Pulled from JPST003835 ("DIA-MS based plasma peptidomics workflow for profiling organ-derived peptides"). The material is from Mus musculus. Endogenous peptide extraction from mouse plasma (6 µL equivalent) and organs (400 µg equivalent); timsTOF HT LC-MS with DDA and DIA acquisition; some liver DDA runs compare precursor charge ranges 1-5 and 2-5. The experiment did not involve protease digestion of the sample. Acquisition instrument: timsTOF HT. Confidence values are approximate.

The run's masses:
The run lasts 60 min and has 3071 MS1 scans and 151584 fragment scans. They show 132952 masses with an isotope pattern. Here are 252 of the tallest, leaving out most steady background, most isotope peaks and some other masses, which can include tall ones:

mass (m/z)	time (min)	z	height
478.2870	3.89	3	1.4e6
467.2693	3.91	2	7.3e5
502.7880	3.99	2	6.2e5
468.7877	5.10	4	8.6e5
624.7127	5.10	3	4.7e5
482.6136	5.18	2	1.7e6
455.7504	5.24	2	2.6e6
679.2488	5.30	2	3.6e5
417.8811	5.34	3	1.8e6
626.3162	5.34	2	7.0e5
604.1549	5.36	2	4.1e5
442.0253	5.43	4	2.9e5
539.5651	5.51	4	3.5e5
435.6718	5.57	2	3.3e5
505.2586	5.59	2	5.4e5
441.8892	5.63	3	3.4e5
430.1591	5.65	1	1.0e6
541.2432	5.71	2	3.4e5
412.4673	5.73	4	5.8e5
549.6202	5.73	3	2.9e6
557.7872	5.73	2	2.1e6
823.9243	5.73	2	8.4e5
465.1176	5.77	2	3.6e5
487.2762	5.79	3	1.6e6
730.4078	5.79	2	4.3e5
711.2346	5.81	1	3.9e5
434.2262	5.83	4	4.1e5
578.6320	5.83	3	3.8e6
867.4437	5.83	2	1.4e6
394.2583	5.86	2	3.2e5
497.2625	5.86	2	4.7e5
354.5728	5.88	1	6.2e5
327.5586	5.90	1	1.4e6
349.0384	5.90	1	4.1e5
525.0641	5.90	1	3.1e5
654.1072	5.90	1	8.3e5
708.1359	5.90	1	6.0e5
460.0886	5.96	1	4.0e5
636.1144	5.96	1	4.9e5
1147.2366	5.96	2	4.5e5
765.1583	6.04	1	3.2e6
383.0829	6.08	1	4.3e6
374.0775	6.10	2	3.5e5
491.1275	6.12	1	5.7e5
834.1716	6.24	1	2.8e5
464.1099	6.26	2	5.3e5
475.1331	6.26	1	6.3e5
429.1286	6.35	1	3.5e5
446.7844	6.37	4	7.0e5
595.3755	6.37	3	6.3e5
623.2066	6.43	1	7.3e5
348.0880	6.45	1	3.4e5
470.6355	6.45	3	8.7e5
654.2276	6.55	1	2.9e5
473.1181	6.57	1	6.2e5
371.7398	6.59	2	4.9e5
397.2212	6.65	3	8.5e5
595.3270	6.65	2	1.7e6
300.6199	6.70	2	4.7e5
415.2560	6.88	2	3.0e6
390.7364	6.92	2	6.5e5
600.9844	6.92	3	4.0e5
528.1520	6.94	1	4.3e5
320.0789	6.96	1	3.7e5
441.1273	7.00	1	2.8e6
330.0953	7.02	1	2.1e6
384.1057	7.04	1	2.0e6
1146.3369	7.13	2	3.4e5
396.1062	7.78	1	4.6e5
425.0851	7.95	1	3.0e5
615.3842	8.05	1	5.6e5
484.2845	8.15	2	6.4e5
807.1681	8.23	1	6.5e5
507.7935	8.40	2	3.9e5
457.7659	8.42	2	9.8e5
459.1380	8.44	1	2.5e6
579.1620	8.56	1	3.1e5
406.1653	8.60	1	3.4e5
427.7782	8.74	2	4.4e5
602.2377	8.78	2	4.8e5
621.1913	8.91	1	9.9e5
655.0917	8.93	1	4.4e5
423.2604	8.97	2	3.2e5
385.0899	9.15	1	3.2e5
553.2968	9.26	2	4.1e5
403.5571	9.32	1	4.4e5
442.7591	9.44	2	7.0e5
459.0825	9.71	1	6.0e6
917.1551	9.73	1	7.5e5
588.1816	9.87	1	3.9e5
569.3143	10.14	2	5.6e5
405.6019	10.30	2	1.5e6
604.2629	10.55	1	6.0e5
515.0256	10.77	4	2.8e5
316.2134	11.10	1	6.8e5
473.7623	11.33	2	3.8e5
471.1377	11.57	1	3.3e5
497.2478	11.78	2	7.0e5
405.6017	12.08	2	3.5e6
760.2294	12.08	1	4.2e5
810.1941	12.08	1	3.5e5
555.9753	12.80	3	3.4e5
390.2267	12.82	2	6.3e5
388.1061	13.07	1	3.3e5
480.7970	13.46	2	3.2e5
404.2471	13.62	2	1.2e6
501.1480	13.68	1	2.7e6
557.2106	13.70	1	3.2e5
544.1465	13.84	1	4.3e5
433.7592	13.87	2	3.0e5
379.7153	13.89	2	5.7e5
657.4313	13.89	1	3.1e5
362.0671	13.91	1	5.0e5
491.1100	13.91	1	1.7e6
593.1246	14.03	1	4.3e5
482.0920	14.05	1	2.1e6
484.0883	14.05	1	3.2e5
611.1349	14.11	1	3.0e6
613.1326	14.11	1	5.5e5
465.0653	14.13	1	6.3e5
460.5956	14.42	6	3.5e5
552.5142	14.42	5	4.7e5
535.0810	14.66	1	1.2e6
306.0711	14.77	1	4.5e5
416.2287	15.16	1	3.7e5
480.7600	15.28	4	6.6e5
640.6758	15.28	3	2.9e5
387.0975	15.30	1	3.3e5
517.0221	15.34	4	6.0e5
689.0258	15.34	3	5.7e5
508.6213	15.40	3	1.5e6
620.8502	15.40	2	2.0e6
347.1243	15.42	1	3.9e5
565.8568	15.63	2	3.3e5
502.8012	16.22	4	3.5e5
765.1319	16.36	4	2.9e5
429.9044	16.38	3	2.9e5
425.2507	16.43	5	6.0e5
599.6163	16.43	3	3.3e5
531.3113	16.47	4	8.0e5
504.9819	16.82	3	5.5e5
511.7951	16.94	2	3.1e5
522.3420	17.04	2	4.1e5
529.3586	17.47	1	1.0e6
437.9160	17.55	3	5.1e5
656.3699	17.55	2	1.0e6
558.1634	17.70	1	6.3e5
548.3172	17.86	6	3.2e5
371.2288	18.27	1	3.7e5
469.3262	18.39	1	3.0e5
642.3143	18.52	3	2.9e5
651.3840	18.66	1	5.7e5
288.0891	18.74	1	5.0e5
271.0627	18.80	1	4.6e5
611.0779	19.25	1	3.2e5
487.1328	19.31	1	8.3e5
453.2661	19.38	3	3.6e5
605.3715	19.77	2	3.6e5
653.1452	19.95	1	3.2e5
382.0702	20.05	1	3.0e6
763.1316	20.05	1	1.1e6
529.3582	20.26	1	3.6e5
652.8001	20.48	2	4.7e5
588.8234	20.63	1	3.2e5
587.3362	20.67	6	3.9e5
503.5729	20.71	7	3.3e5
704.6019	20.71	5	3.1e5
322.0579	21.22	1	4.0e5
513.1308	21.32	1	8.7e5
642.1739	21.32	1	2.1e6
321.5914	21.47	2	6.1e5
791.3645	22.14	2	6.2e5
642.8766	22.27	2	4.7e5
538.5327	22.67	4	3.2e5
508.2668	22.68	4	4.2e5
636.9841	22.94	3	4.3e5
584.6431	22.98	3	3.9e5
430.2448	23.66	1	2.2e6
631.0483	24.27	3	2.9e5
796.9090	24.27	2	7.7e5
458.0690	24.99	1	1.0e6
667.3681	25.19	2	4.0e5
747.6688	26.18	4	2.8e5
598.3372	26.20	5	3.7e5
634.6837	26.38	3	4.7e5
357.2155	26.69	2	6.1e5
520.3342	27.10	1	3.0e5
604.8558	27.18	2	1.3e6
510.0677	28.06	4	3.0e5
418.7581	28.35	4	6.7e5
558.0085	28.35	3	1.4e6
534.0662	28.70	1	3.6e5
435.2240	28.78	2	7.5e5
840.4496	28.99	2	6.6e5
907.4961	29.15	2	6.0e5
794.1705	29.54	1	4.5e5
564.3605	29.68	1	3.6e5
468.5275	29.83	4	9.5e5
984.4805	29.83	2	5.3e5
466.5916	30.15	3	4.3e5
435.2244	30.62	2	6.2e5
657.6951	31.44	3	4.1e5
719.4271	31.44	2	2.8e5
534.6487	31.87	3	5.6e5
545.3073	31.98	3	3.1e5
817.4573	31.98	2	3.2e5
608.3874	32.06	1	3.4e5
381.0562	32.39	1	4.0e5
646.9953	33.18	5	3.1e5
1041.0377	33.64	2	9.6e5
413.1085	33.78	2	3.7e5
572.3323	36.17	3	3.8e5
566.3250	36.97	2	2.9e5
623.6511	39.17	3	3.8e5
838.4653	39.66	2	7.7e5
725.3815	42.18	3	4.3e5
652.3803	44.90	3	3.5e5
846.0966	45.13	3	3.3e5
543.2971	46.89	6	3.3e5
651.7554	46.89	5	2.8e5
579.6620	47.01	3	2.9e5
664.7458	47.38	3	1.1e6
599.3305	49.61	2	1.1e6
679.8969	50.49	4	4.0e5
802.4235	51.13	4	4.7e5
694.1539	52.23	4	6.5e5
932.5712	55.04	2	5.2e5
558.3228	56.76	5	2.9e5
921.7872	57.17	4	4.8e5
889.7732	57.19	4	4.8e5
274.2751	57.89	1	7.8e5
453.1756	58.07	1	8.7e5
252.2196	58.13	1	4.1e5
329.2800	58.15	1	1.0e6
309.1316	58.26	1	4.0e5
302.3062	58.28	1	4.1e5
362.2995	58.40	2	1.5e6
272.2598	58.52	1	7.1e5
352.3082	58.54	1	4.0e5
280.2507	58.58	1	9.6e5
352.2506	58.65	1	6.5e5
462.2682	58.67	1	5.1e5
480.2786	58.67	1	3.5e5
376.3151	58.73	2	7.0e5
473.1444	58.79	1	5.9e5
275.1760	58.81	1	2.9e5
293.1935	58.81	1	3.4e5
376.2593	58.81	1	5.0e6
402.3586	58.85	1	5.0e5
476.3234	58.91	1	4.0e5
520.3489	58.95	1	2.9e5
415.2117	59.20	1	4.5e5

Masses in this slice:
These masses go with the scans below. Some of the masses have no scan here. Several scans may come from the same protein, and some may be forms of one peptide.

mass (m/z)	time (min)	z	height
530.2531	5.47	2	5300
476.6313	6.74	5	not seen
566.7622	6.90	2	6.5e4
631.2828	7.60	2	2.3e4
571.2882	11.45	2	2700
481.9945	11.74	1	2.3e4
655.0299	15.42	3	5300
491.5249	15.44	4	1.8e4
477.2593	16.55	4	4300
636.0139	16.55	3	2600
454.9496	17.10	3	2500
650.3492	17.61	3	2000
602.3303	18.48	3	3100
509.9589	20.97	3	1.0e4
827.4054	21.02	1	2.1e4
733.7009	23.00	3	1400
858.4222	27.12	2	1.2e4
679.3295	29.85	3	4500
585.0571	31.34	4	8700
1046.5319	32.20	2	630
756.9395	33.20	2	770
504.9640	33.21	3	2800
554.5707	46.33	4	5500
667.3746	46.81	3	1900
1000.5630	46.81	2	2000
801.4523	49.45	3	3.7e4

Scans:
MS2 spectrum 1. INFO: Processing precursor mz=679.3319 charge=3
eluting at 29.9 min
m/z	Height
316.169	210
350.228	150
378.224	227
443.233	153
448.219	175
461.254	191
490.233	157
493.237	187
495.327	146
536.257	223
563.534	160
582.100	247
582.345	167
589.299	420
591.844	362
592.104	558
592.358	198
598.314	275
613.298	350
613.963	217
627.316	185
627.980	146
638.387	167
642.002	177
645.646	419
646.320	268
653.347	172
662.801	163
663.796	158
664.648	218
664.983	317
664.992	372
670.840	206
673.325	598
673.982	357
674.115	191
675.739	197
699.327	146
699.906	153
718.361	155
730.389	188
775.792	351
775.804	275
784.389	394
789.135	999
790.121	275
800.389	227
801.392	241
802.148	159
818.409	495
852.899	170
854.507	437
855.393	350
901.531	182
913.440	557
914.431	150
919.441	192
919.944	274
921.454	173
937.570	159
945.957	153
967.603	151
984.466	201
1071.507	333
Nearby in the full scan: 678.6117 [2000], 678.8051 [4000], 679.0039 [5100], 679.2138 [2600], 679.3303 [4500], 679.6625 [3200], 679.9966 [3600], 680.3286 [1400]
Possible identities:
* TPKFDQTFSAEWHQWK [very strong, 99%]
Source protein: Procathepsin L (Ctsl, P06797)
Annotation: 316.169 y2-NH3 | 448.219 y6-H2O++ | 461.254 y3 | 536.257 y8++ | 589.299 b5 | 598.314 y4 | 613.298 y14+++ | 645.646 y15+++ | 673.325 prec-H2O+++ | 784.389 y5 | 818.409 b7 | 855.393 y13++ | 913.440 y6 | 919.441 y14++ | 919.944 y14++ isotope | 984.466 y7 | 1071.507 y8

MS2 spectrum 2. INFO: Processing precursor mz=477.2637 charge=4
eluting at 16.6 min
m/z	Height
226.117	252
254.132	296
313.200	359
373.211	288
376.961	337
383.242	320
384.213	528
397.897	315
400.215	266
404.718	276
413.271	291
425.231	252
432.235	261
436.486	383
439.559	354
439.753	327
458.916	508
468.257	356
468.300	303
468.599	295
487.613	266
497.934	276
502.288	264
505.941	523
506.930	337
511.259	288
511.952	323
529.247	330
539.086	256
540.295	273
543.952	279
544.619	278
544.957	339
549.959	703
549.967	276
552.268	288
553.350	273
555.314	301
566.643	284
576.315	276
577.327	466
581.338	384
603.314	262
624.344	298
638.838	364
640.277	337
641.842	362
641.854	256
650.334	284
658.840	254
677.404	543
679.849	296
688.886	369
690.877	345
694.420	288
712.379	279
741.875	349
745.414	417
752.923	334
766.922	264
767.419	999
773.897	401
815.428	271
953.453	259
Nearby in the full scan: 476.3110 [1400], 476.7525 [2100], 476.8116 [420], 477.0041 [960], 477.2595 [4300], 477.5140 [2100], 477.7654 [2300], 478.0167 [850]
Possible identities:
* KTTHLIAKEEMIHNLQ [very strong, 99%]
Source protein: 26S proteasome non-ATPase regulatory subunit 12 (Psmd12, Q9D8W5)
Annotation: 226.117 b4-NH3++ | 383.242 b7++ | 468.257 b4 | 511.259 y4 | 576.315 b10++ | 581.338 b5 | 624.344 y5 | 641.842 b11++ | 677.404 b6-NH3 | 694.420 b6 | 766.922 b13++ | 815.428 b14-NH3++

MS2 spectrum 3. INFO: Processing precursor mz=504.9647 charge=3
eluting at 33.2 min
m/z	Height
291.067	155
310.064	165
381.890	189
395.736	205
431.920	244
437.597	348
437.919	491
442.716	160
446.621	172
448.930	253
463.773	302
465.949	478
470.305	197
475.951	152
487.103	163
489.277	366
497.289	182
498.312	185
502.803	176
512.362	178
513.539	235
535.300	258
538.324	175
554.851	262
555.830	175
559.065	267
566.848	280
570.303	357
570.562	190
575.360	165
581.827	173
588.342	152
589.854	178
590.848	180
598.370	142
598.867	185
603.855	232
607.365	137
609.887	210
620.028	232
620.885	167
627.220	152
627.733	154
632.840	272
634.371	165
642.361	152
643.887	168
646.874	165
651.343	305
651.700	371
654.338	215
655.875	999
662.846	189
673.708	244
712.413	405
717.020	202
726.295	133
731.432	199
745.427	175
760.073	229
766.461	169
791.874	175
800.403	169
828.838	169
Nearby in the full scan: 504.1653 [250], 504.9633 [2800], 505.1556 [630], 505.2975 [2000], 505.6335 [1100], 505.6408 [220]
Possible identities:
* [Acetyl]-ALKRINKELSDLA [very strong, 99%]
Source protein: Ubiquitin-conjugating enzyme E2 D3 (Ube2d3, P61079)
Annotation: 498.312 b8++ | 554.851 b9++ | 589.854 b10-NH3++ | 598.370 b10++ | 598.867 b10++ isotope | 643.887 y11++ | 646.874 b11-H2O++ | 655.875 b11++ | 712.413 b12++

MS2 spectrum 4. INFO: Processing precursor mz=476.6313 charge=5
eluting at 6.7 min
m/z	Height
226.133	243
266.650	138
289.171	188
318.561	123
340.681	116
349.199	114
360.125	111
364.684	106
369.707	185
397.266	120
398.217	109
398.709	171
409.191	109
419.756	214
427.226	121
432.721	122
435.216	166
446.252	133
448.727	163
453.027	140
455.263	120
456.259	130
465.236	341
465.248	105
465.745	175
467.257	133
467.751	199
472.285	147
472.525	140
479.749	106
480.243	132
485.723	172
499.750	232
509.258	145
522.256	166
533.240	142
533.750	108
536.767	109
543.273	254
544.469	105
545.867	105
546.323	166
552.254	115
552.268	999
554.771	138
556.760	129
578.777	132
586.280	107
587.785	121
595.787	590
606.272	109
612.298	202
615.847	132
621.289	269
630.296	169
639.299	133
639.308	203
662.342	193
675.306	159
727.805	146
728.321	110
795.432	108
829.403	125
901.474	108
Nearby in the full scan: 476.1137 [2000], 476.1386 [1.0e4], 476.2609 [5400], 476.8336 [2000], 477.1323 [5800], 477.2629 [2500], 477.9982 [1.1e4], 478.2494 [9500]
Possible identities:
* KPRNQGGYGGSSSSSSYGSGRRF [strong, 90%]
Source protein: Heterogeneous nuclear ribonucleoprotein A1 (Hnrnpa1, P49312)
Annotation: 369.707 b7++ | 465.236 y8++ | 479.749 b9++ | 499.750 b10-NH3++ | 543.273 b11-NH3++ | 552.268 y10++ | 586.280 b12-H2O++ | 595.787 y11++ | 630.296 b13-NH3++ | 639.299 y12++ | 662.342 y6-NH3 | 901.474 b8

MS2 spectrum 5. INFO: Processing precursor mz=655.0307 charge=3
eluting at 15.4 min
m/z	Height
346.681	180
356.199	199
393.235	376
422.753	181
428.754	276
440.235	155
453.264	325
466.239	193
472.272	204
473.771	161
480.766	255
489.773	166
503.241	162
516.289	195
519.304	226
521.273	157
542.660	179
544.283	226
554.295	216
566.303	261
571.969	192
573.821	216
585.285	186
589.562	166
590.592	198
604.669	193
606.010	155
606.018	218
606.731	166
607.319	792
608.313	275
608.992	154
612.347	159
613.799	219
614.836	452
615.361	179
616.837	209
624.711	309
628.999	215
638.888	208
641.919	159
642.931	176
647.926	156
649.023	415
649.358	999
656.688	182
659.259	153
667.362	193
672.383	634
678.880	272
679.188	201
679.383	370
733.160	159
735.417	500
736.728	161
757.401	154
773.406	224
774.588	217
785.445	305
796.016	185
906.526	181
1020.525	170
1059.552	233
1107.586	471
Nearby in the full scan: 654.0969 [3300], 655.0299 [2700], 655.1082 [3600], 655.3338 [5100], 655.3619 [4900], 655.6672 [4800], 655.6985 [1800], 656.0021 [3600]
Possible identities:
* RTQGTKIASDGLKGRVFE [very strong, 99%]
Source protein: Small ribosomal subunit protein eS1 (Rps3a, P97351)
Annotation: 393.235 b7++ | 428.754 b8++ | 453.264 y8++ | 472.272 b9++ | 516.289 a5 | 521.273 b10-NH3++ | 544.283 b5 | 554.295 y10++ | 607.319 y5 | 614.836 b12++ | 649.023 prec-H2O+++ | 649.358 prec-NH3+++ | 672.383 b6 | 678.880 b13++ | 679.383 b13++ isotope | 735.417 y6 | 785.445 b15++ | 1107.586 y10

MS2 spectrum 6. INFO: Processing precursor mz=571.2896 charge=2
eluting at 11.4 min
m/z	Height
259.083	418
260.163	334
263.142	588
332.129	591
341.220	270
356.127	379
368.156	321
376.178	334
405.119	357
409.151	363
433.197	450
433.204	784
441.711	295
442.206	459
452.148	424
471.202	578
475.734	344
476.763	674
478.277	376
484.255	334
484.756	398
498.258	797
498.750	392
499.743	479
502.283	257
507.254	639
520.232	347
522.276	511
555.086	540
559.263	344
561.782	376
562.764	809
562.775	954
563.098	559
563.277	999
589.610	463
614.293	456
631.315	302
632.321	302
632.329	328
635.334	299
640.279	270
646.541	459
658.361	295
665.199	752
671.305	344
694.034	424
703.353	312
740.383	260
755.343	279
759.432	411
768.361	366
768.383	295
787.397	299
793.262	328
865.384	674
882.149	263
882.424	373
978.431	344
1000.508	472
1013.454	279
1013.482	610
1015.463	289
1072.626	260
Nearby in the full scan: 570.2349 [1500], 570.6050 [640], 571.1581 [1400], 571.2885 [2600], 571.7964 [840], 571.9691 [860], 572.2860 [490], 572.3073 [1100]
Possible identities:
* KEEMIHNLQ [strong, 95%]
Source protein: 26S proteasome non-ATPase regulatory subunit 12 (Psmd12, Q9D8W5)
Annotation: 260.163 y2 | 376.178 b6-NH3++ | 433.197 b7-NH3++ | 441.711 b7++ | 498.258 b8++ | 562.775 prec-NH3++ | 563.277 prec-NH3++ isotope | 614.293 b5-NH3 | 631.315 b5 | 740.383 a6 | 768.383 b6 | 865.384 b7-NH3 | 882.424 b7 | 1013.482 y8

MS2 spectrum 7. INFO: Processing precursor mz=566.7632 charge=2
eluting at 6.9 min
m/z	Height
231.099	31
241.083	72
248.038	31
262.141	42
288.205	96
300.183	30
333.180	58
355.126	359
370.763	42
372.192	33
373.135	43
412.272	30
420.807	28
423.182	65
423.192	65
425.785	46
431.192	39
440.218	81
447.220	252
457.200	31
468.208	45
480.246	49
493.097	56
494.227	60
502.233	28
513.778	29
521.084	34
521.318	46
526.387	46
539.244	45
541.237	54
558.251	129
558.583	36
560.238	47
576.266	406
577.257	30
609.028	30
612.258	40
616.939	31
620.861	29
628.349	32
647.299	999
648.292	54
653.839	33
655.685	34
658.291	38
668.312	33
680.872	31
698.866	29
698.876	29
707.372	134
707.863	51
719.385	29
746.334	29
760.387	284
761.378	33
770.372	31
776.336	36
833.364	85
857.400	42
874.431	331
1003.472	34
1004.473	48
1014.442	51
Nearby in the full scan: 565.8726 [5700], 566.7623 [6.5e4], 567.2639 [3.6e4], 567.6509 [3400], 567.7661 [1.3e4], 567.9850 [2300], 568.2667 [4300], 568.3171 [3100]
Possible identities:
* EENLAENADK [very strong, 99%]
Source protein: Ornithine aminotransferase, mitochondrial (Oat, P29758)
Annotation: 231.099 a2 | 241.083 b2-H2O | 262.141 y2 | 333.180 y3 | 355.126 b3-H2O | 373.135 b3 | 447.220 y4 | 468.208 b4-H2O | 502.233 y9++ | 539.244 b5-H2O | 558.251 prec-NH3++ | 576.266 y5 | 647.299 y6 | 760.387 y7 | 857.400 y8-NH3 | 874.431 y8 | 1003.472 y9

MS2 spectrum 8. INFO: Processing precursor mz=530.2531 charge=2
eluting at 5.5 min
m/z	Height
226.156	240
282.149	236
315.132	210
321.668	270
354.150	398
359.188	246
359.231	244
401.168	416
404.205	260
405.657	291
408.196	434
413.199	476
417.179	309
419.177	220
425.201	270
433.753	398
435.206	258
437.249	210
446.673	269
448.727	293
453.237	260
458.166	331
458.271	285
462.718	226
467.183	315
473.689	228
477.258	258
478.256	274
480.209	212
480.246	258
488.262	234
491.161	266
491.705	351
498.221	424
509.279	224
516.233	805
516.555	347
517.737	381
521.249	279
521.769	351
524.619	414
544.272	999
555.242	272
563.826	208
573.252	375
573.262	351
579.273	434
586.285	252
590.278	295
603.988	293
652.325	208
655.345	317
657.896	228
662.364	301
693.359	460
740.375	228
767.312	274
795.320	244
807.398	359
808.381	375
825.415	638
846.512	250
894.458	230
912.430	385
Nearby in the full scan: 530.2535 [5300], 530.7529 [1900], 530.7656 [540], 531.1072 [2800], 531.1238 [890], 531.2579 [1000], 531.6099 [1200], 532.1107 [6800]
Possible identities:
* KTEQGPPSSE [very strong, 99%]
Source protein: Ornithine aminotransferase, mitochondrial (Oat, P29758)
Annotation: 359.188 b3 | 401.168 y4-H2O | 404.205 b8-H2O++ | 419.177 y4 | 498.221 y5-H2O | 516.233 y5 | 521.249 prec-H2O++ | 544.272 b5 | 555.242 y6-H2O | 573.252 y6 | 807.398 b8-H2O | 808.381 b8-NH3 | 825.415 b8 | 912.430 b9

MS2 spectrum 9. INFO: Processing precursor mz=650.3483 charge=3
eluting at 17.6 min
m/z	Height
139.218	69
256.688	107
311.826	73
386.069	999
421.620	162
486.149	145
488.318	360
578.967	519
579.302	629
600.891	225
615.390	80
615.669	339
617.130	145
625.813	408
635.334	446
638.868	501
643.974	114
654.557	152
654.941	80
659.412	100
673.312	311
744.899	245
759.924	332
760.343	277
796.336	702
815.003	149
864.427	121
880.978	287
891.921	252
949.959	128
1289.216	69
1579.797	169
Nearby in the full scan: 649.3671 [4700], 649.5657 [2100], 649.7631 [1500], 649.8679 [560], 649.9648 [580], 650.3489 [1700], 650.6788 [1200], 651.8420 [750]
Possible identities:
* GMKNNQSKSANSTLRLLS [strong, 90%]
Source protein: Sister chromatid cohesion protein PDS5 homolog A (Pds5a, Q6A026)
Annotation: 488.318 y4 | 638.868 y12++ | 673.312 b6 | 759.924 y14++ | 760.343 b7 | 880.978 y16++

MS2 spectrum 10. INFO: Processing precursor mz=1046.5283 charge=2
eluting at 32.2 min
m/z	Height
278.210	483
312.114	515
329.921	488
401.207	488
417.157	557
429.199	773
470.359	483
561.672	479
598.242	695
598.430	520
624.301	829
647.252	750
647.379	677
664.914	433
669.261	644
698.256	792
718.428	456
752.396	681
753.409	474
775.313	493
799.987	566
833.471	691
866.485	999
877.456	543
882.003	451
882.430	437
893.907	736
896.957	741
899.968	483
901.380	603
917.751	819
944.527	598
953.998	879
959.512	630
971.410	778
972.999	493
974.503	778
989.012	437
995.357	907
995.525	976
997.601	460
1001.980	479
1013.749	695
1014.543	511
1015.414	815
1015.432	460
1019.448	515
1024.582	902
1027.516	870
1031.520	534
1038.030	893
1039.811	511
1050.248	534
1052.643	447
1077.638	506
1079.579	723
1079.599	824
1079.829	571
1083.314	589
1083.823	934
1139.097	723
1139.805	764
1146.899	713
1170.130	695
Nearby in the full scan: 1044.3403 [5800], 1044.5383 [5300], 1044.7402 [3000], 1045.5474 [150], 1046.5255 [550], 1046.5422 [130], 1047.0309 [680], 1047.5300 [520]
Possible identities:
* DALEEEDNVLVLKKSNFE [strong, 90%]
Source protein: Protein disulfide-isomerase (P4hb, P09103)
Annotation: 401.207 a4 | 429.199 b4 | 624.301 y5 | 752.396 y6 | 896.957 y15++ | 972.999 b17++ | 989.012 y17++ | 1015.414 b9 | 1038.030 prec-NH3++ | 1077.638 y9

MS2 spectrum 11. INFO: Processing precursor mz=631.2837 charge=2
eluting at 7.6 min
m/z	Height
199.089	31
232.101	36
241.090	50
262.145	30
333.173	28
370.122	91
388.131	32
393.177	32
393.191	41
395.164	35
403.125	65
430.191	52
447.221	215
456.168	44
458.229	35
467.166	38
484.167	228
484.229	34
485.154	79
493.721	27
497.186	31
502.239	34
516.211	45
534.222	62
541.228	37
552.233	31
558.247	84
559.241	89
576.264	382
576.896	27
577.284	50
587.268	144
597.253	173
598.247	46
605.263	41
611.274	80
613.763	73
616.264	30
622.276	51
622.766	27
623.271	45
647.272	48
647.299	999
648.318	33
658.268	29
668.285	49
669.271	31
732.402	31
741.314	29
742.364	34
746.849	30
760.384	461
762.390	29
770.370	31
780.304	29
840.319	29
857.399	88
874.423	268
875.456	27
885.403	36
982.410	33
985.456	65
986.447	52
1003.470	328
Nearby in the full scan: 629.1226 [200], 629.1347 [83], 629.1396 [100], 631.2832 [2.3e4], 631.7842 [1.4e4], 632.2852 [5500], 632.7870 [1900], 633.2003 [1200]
Compared with scan 7, the neutral mass is about 129.04 Da heavier. The peaks in common include that scan's y3, y4, y5, y6, y7, y8, y9 and y9++.
Possible identities:
* EEENLAENADK [very strong, 99%]
Source protein: Ornithine aminotransferase, mitochondrial (Oat, P29758)
Annotation: 333.173 y3 | 370.122 b3-H2O | 388.131 b3 | 430.191 y4-NH3 | 447.221 y4 | 484.167 b4-H2O | 485.154 b4-NH3 | 493.721 y9-NH3++ | 502.239 y9++ | 558.247 y5-H2O | 559.241 y5-NH3 | 576.264 y5 | 597.253 b5-H2O | 622.276 prec-H2O++ | 622.766 prec-NH3++ | 647.299 y6 | 668.285 b6-H2O | 669.271 b6-NH3 | 742.364 y7-H2O | 760.384 y7 | 857.399 y8-NH3 | 874.423 y8 | 982.410 b9-H2O | 985.456 y9-H2O | 986.447 y9-NH3 | 1003.470 y9

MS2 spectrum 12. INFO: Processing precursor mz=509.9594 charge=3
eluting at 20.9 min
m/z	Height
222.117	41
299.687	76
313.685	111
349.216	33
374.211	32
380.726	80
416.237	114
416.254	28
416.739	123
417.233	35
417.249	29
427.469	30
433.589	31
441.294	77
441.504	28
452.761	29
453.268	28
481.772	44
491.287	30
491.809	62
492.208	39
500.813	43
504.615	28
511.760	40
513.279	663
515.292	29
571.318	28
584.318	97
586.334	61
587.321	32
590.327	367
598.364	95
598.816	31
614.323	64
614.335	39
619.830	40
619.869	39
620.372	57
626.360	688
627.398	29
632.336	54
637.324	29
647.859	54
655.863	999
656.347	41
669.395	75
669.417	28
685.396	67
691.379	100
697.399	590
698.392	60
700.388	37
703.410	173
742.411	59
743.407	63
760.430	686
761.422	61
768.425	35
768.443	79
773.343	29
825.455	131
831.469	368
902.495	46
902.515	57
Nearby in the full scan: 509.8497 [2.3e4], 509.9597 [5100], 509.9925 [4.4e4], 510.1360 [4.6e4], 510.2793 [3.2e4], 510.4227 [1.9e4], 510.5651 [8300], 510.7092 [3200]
Possible identities:
* YIHVAAAVLRIQSS [moderate, 80%]
Annotation: 513.279 b4 | 584.318 b5 | 590.327 y5 | 626.360 y12++ | 685.396 y6-H2O | 703.410 y6 | 825.455 b8

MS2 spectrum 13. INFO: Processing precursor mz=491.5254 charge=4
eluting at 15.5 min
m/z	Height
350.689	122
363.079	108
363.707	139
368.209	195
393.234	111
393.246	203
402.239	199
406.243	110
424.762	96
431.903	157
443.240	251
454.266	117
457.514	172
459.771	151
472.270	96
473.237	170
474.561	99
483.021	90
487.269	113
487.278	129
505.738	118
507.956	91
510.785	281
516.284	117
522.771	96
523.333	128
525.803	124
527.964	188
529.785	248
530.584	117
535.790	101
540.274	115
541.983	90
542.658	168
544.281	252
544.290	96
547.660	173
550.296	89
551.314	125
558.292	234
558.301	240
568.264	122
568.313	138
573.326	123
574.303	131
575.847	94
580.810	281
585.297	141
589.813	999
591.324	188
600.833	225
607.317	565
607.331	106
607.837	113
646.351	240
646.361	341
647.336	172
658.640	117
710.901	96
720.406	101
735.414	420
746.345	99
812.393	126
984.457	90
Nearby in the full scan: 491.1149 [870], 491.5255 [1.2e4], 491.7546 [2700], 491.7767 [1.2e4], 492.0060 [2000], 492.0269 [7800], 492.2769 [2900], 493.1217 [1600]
Same neutral mass as scan 5, in a different charge state and at about the same time. The peaks in common include scan 5's b5, b7++, b9++, y5 and y6.
Possible identities:
* RTQGTKIASDGLKGRVFE [very strong, 99%]
Source protein: Small ribosomal subunit protein eS1 (Rps3a, P97351)
Annotation: 368.209 y6++ | 393.234 b7++ | 443.240 b4 | 472.270 b9++ | 487.269 prec-NH3++++ | 510.785 y9++ | 516.284 a5 | 529.785 b10++ | 544.281 b5 | 550.296 y4 | 558.292 b11++ | 580.810 y11-H2O++ | 589.813 y11++ | 607.317 y5 | 646.351 y12++ | 735.414 y6

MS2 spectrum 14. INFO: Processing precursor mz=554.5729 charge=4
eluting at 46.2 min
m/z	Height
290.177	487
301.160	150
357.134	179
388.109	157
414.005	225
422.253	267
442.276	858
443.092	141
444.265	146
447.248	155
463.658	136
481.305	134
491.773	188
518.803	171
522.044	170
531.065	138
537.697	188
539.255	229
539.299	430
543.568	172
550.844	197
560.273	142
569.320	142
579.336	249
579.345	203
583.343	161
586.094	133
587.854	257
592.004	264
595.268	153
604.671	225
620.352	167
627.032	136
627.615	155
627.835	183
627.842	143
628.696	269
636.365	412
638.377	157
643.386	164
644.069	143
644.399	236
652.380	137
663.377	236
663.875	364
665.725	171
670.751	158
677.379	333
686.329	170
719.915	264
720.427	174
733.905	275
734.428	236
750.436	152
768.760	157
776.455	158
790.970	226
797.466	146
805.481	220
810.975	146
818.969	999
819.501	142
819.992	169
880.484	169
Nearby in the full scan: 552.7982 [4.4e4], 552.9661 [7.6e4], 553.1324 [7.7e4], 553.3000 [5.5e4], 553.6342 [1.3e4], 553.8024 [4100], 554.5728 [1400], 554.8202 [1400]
Possible identities:
* [Acetyl]-MNLTRAGARLQVLLGHLGRP [strong, 90%]
Source protein: Phytanoyl-CoA dioxygenase, peroxisomal (Phyh, O35386)
Annotation: 290.177 y5++ | 442.276 y4 | 481.305 y9++ | 579.336 y5 | 592.004 b16+++ | 627.842 b11++ | 636.365 y6 | 643.386 y18+++ | 677.379 b12++ | 733.905 b13++ | 818.969 b15++

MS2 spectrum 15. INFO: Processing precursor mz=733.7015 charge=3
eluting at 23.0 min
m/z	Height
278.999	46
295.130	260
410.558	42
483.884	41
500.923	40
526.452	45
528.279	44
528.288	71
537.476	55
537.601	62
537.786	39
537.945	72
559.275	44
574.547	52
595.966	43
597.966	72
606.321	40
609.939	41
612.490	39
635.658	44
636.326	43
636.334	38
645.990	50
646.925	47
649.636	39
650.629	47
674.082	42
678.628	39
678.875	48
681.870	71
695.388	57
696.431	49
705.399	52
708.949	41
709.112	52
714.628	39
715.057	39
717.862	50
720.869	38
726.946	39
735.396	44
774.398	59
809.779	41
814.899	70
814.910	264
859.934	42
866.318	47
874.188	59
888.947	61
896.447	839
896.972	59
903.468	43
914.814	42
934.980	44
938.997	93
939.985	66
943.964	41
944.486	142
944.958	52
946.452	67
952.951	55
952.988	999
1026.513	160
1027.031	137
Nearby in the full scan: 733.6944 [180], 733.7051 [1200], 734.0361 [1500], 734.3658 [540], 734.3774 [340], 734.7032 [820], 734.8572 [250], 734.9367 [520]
Possible identities:
* TSVATKKTEQGPPSSEYIFE [strong, 90%]
Source protein: Ornithine aminotransferase, mitochondrial (Oat, P29758)
Annotation: 295.130 y2 | 537.786 b10++ | 606.321 b12-NH3++ | 814.910 b16++ | 896.447 b17++ | 943.964 b18-H2O++ | 944.486 b18-NH3++ | 952.988 b18++ | 1026.513 b19++

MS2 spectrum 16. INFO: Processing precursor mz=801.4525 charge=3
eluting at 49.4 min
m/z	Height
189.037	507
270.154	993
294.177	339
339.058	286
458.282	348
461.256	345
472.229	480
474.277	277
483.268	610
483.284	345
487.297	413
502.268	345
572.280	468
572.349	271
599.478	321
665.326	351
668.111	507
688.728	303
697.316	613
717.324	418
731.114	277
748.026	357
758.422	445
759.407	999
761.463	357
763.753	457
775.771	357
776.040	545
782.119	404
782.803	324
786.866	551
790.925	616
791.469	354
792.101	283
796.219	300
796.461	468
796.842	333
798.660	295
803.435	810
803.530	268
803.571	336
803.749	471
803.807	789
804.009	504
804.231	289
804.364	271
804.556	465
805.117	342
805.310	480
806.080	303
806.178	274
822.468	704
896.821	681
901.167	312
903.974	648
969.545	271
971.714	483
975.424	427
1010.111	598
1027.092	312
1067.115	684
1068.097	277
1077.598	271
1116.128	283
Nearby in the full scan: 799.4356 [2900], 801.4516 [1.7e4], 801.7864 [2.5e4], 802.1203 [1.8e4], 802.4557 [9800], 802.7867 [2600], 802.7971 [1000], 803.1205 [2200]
Possible identities:
* [Acetyl]-ARNVLYPLYQLGGPQLRVFR [strong, 90%]
Source protein: Large ribosomal subunit protein uL23m (Mrpl23, O35972)
Annotation: 270.154 b2 | 458.282 y7++ | 483.268 b4 | 759.407 b6 | 822.468 y14++ | 969.545 b8 | 1067.115 y18++

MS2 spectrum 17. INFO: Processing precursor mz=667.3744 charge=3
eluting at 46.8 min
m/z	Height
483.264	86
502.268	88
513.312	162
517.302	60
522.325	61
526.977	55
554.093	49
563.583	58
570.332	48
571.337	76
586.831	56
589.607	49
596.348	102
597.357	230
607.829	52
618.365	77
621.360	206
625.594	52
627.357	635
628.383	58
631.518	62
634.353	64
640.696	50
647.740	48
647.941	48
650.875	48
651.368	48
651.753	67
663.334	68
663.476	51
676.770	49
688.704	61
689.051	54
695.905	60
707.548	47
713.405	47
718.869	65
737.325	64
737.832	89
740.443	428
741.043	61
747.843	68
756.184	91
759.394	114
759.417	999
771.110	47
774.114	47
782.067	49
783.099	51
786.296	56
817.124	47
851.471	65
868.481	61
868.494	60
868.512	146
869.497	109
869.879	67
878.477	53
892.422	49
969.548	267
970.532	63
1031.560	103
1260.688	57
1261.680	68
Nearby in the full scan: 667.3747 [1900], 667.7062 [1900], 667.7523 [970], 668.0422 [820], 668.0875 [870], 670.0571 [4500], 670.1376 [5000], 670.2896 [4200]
Relative to scan 16, the neutral mass is about 402.23 Da lighter. Recurring here: scan 16's b4, b6 and b8. Shifted by that mass, divided by the ion's charge: scan 16's y14++ to 621.360 (y11++ here).
Possible identities:
* [Acetyl]-ARNVLYPLYQLGGPQLR [very strong, 99%]
Source protein: Large ribosomal subunit protein uL23m (Mrpl23, O35972)
Annotation: 483.264 b4 | 502.268 internal PLYQ | 513.312 y4 | 570.332 y5 | 596.348 b5 | 621.360 y11++ | 627.357 y6 | 740.443 y7 | 759.417 b6 | 851.471 y8-NH3 | 868.494 y8 | 969.548 b8 | 1031.560 y9 | 1260.688 b10

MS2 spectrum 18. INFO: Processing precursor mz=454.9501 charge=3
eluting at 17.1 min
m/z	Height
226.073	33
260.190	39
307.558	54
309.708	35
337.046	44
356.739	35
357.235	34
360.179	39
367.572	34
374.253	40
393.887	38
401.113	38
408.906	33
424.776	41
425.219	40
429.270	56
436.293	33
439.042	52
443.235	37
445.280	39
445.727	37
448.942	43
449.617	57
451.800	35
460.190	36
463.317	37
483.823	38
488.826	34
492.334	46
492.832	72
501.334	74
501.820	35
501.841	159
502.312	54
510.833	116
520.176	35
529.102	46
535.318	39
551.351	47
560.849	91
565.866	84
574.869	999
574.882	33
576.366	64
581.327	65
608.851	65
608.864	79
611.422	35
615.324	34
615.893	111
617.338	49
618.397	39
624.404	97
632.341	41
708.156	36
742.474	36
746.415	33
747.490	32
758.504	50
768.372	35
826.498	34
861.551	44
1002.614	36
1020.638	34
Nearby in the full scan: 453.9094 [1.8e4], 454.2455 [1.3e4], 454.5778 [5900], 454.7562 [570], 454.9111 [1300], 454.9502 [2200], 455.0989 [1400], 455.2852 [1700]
Possible identities:
* DVFVRKVKMLK [very strong, 99%]
Source protein: Small ribosomal subunit protein eS1 (Rps3a, P97351)
Annotation: 448.942 prec-H2O+++ | 451.800 y7++ | 501.334 y8++ | 502.312 internal VFVR | 574.869 y9++ | 608.864 b10++ | 615.893 y10-NH3++ | 617.338 b5 | 618.397 y5 | 624.404 y10++ | 826.498 b7-H2O

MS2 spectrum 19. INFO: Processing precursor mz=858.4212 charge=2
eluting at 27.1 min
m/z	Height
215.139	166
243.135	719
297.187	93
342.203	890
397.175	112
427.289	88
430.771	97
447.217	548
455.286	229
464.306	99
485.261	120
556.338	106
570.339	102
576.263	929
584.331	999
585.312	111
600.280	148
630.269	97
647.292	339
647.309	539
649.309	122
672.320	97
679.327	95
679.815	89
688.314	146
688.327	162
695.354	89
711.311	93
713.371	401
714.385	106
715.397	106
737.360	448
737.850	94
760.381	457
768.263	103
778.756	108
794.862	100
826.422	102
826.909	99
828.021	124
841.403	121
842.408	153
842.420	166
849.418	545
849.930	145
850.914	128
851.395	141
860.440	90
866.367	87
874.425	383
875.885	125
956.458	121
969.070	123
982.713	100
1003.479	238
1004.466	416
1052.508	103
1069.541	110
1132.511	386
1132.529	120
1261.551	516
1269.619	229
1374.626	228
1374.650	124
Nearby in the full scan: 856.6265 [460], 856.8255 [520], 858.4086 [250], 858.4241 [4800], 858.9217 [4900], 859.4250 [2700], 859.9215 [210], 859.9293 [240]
Relative to scan 11, this peptide measures about 454.28 Da heavier. Recurring here: that scan's y4, y5, y6, y7, y8 and y9. Shifted by that mass: that scan's b3 to 842.420 (b7 here).
Possible identities:
* LEVLEEENLAENADK [very strong, 99%]
Source protein: Ornithine aminotransferase, mitochondrial (Oat, P29758)
Annotation: 215.139 a2 | 243.135 b2 | 342.203 b3 | 427.289 a4 | 447.217 y4 | 455.286 b4 | 556.338 a5 | 576.263 y5 | 584.331 b5 | 630.269 y6-NH3 | 647.292 y6 | 695.354 b6-H2O | 713.371 b6 | 737.360 y13++ | 760.381 y7 | 842.420 b7 | 849.418 prec-H2O++ | 874.425 y8 | 956.458 b8 | 1003.479 y9 | 1052.508 b9-NH3 | 1069.541 b9 | 1132.511 y10 | 1261.551 y11 | 1269.619 b11 | 1374.650 y12

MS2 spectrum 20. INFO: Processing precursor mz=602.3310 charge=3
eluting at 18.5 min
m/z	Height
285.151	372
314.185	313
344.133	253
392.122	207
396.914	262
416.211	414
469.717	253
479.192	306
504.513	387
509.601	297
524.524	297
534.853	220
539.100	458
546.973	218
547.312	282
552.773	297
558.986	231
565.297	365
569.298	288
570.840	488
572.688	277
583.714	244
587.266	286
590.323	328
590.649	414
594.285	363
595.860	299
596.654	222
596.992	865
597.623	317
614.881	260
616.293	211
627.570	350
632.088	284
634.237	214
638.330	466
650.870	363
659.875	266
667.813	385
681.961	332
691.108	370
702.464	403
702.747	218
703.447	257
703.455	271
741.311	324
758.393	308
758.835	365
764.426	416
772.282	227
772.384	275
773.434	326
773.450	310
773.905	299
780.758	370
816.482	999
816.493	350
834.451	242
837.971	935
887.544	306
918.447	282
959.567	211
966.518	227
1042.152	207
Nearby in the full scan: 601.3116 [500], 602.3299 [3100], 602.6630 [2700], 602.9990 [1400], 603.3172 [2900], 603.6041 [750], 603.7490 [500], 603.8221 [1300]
Possible identities:
* MKNNQSKSANSTLRLL [strong, 90%]
Source protein: Sister chromatid cohesion protein PDS5 homolog A (Pds5a, Q6A026)
Annotation: 416.211 b7++ | 587.266 b11-NH3++ | 596.654 prec-NH3+++ | 616.293 b5 | 650.870 y12-NH3++ | 702.464 y6 | 764.426 y14-H2O++ | 772.384 b14-NH3++ | 773.434 y14++ | 816.493 y7 | 887.544 y8 | 918.447 b8

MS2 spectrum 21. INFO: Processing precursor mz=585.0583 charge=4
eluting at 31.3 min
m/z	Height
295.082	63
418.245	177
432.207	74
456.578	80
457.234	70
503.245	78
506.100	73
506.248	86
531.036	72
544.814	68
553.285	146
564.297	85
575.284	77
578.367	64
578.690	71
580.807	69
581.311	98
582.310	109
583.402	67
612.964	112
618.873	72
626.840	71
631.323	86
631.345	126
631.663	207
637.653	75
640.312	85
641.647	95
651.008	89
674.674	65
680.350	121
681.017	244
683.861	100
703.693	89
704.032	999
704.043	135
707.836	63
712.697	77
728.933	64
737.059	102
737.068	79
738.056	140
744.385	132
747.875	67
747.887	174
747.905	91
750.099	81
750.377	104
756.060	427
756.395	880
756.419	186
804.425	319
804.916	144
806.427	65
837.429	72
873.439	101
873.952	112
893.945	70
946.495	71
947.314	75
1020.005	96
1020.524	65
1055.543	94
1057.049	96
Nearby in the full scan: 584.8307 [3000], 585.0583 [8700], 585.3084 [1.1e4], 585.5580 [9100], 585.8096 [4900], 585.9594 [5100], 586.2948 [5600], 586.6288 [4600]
Possible identities:
* AGVAFFHLQDYDRARHHLLA [very strong, 99%]
Source protein: Tetratricopeptide repeat protein 9C (Ttc9c, Q810A3)
Annotation: 432.207 internal FFH | 503.245 internal AFFH | 544.814 y9++ | 580.807 prec-NH3++++ | 582.310 y14+++ | 631.323 y15+++ | 674.674 b17+++ | 680.350 y16+++ | 683.861 y11++ | 704.032 y17+++ | 737.059 y18+++ | 747.887 y12++ | 756.060 y19+++ | 756.395 y19+++ isotope | 804.425 y13++ | 946.495 y15++ | 1020.005 y16++ | 1055.543 y17++

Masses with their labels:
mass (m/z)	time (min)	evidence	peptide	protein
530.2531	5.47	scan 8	KTEQGPPSSE	Oat
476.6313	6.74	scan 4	KPRNQGGYGGSSSSSSYGSGRRF	Hnrnpa1
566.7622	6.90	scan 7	EENLAENADK	Oat
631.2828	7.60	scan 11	EEENLAENADK	Oat
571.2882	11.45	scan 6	KEEMIHNLQ	Psmd12
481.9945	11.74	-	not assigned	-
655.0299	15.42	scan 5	RTQGTKIASDGLKGRVFE	Rps3a
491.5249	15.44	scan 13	RTQGTKIASDGLKGRVFE	Rps3a
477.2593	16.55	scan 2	KTTHLIAKEEMIHNLQ	Psmd12
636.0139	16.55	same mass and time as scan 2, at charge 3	KTTHLIAKEEMIHNLQ	Psmd12
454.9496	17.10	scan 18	DVFVRKVKMLK	Rps3a
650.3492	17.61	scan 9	GMKNNQSKSANSTLRLLS	Pds5a
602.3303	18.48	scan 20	MKNNQSKSANSTLRLL	Pds5a
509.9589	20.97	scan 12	YIHVAAAVLRIQSS (uncertain)	-
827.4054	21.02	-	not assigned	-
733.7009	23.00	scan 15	TSVATKKTEQGPPSSEYIFE	Oat
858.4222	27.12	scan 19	LEVLEEENLAENADK	Oat
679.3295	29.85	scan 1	TPKFDQTFSAEWHQWK	Ctsl
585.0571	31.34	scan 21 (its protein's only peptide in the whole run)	AGVAFFHLQDYDRARHHLLA	Ttc9c (rests on one peptide)
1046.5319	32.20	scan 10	DALEEEDNVLVLKKSNFE	P4hb
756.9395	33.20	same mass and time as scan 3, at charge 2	[Acetyl]-ALKRINKELSDLA	Ube2d3
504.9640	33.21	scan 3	[Acetyl]-ALKRINKELSDLA	Ube2d3
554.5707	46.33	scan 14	[Acetyl]-MNLTRAGARLQVLLGHLGRP	Phyh
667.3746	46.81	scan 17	[Acetyl]-ARNVLYPLYQLGGPQLR	Mrpl23
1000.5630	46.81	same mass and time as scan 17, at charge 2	[Acetyl]-ARNVLYPLYQLGGPQLR	Mrpl23
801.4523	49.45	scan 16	[Acetyl]-ARNVLYPLYQLGGPQLRVFR	Mrpl23

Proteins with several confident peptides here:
- Scans 2 and 6: 2 peptides of 26S proteasome non-ATPase regulatory subunit 12 (Psmd12, Q9D8W5). These scans cover residues 441-456 of its 456 residues.
- Scans 5, 13 and 18: 2 peptides of Small ribosomal subunit protein eS1 (Rps3a, P97351). These scans cover residues 51-68 and 209-219 of its 264 residues.
- Scans 7, 8, 11, 15 and 19: 5 peptides of Ornithine aminotransferase, mitochondrial (Oat, P29758). These scans cover residues 26-45 and 337-351 of its 439 residues.
- Scans 9 and 20: 2 peptides of Sister chromatid cohesion protein PDS5 homolog A (Pds5a, Q6A026). These scans cover residues 847-864 of its 1332 residues.
- Scans 16 and 17: 2 peptides of Large ribosomal subunit protein uL23m (Mrpl23, O35972). These scans cover residues 2-21 of its 146 residues.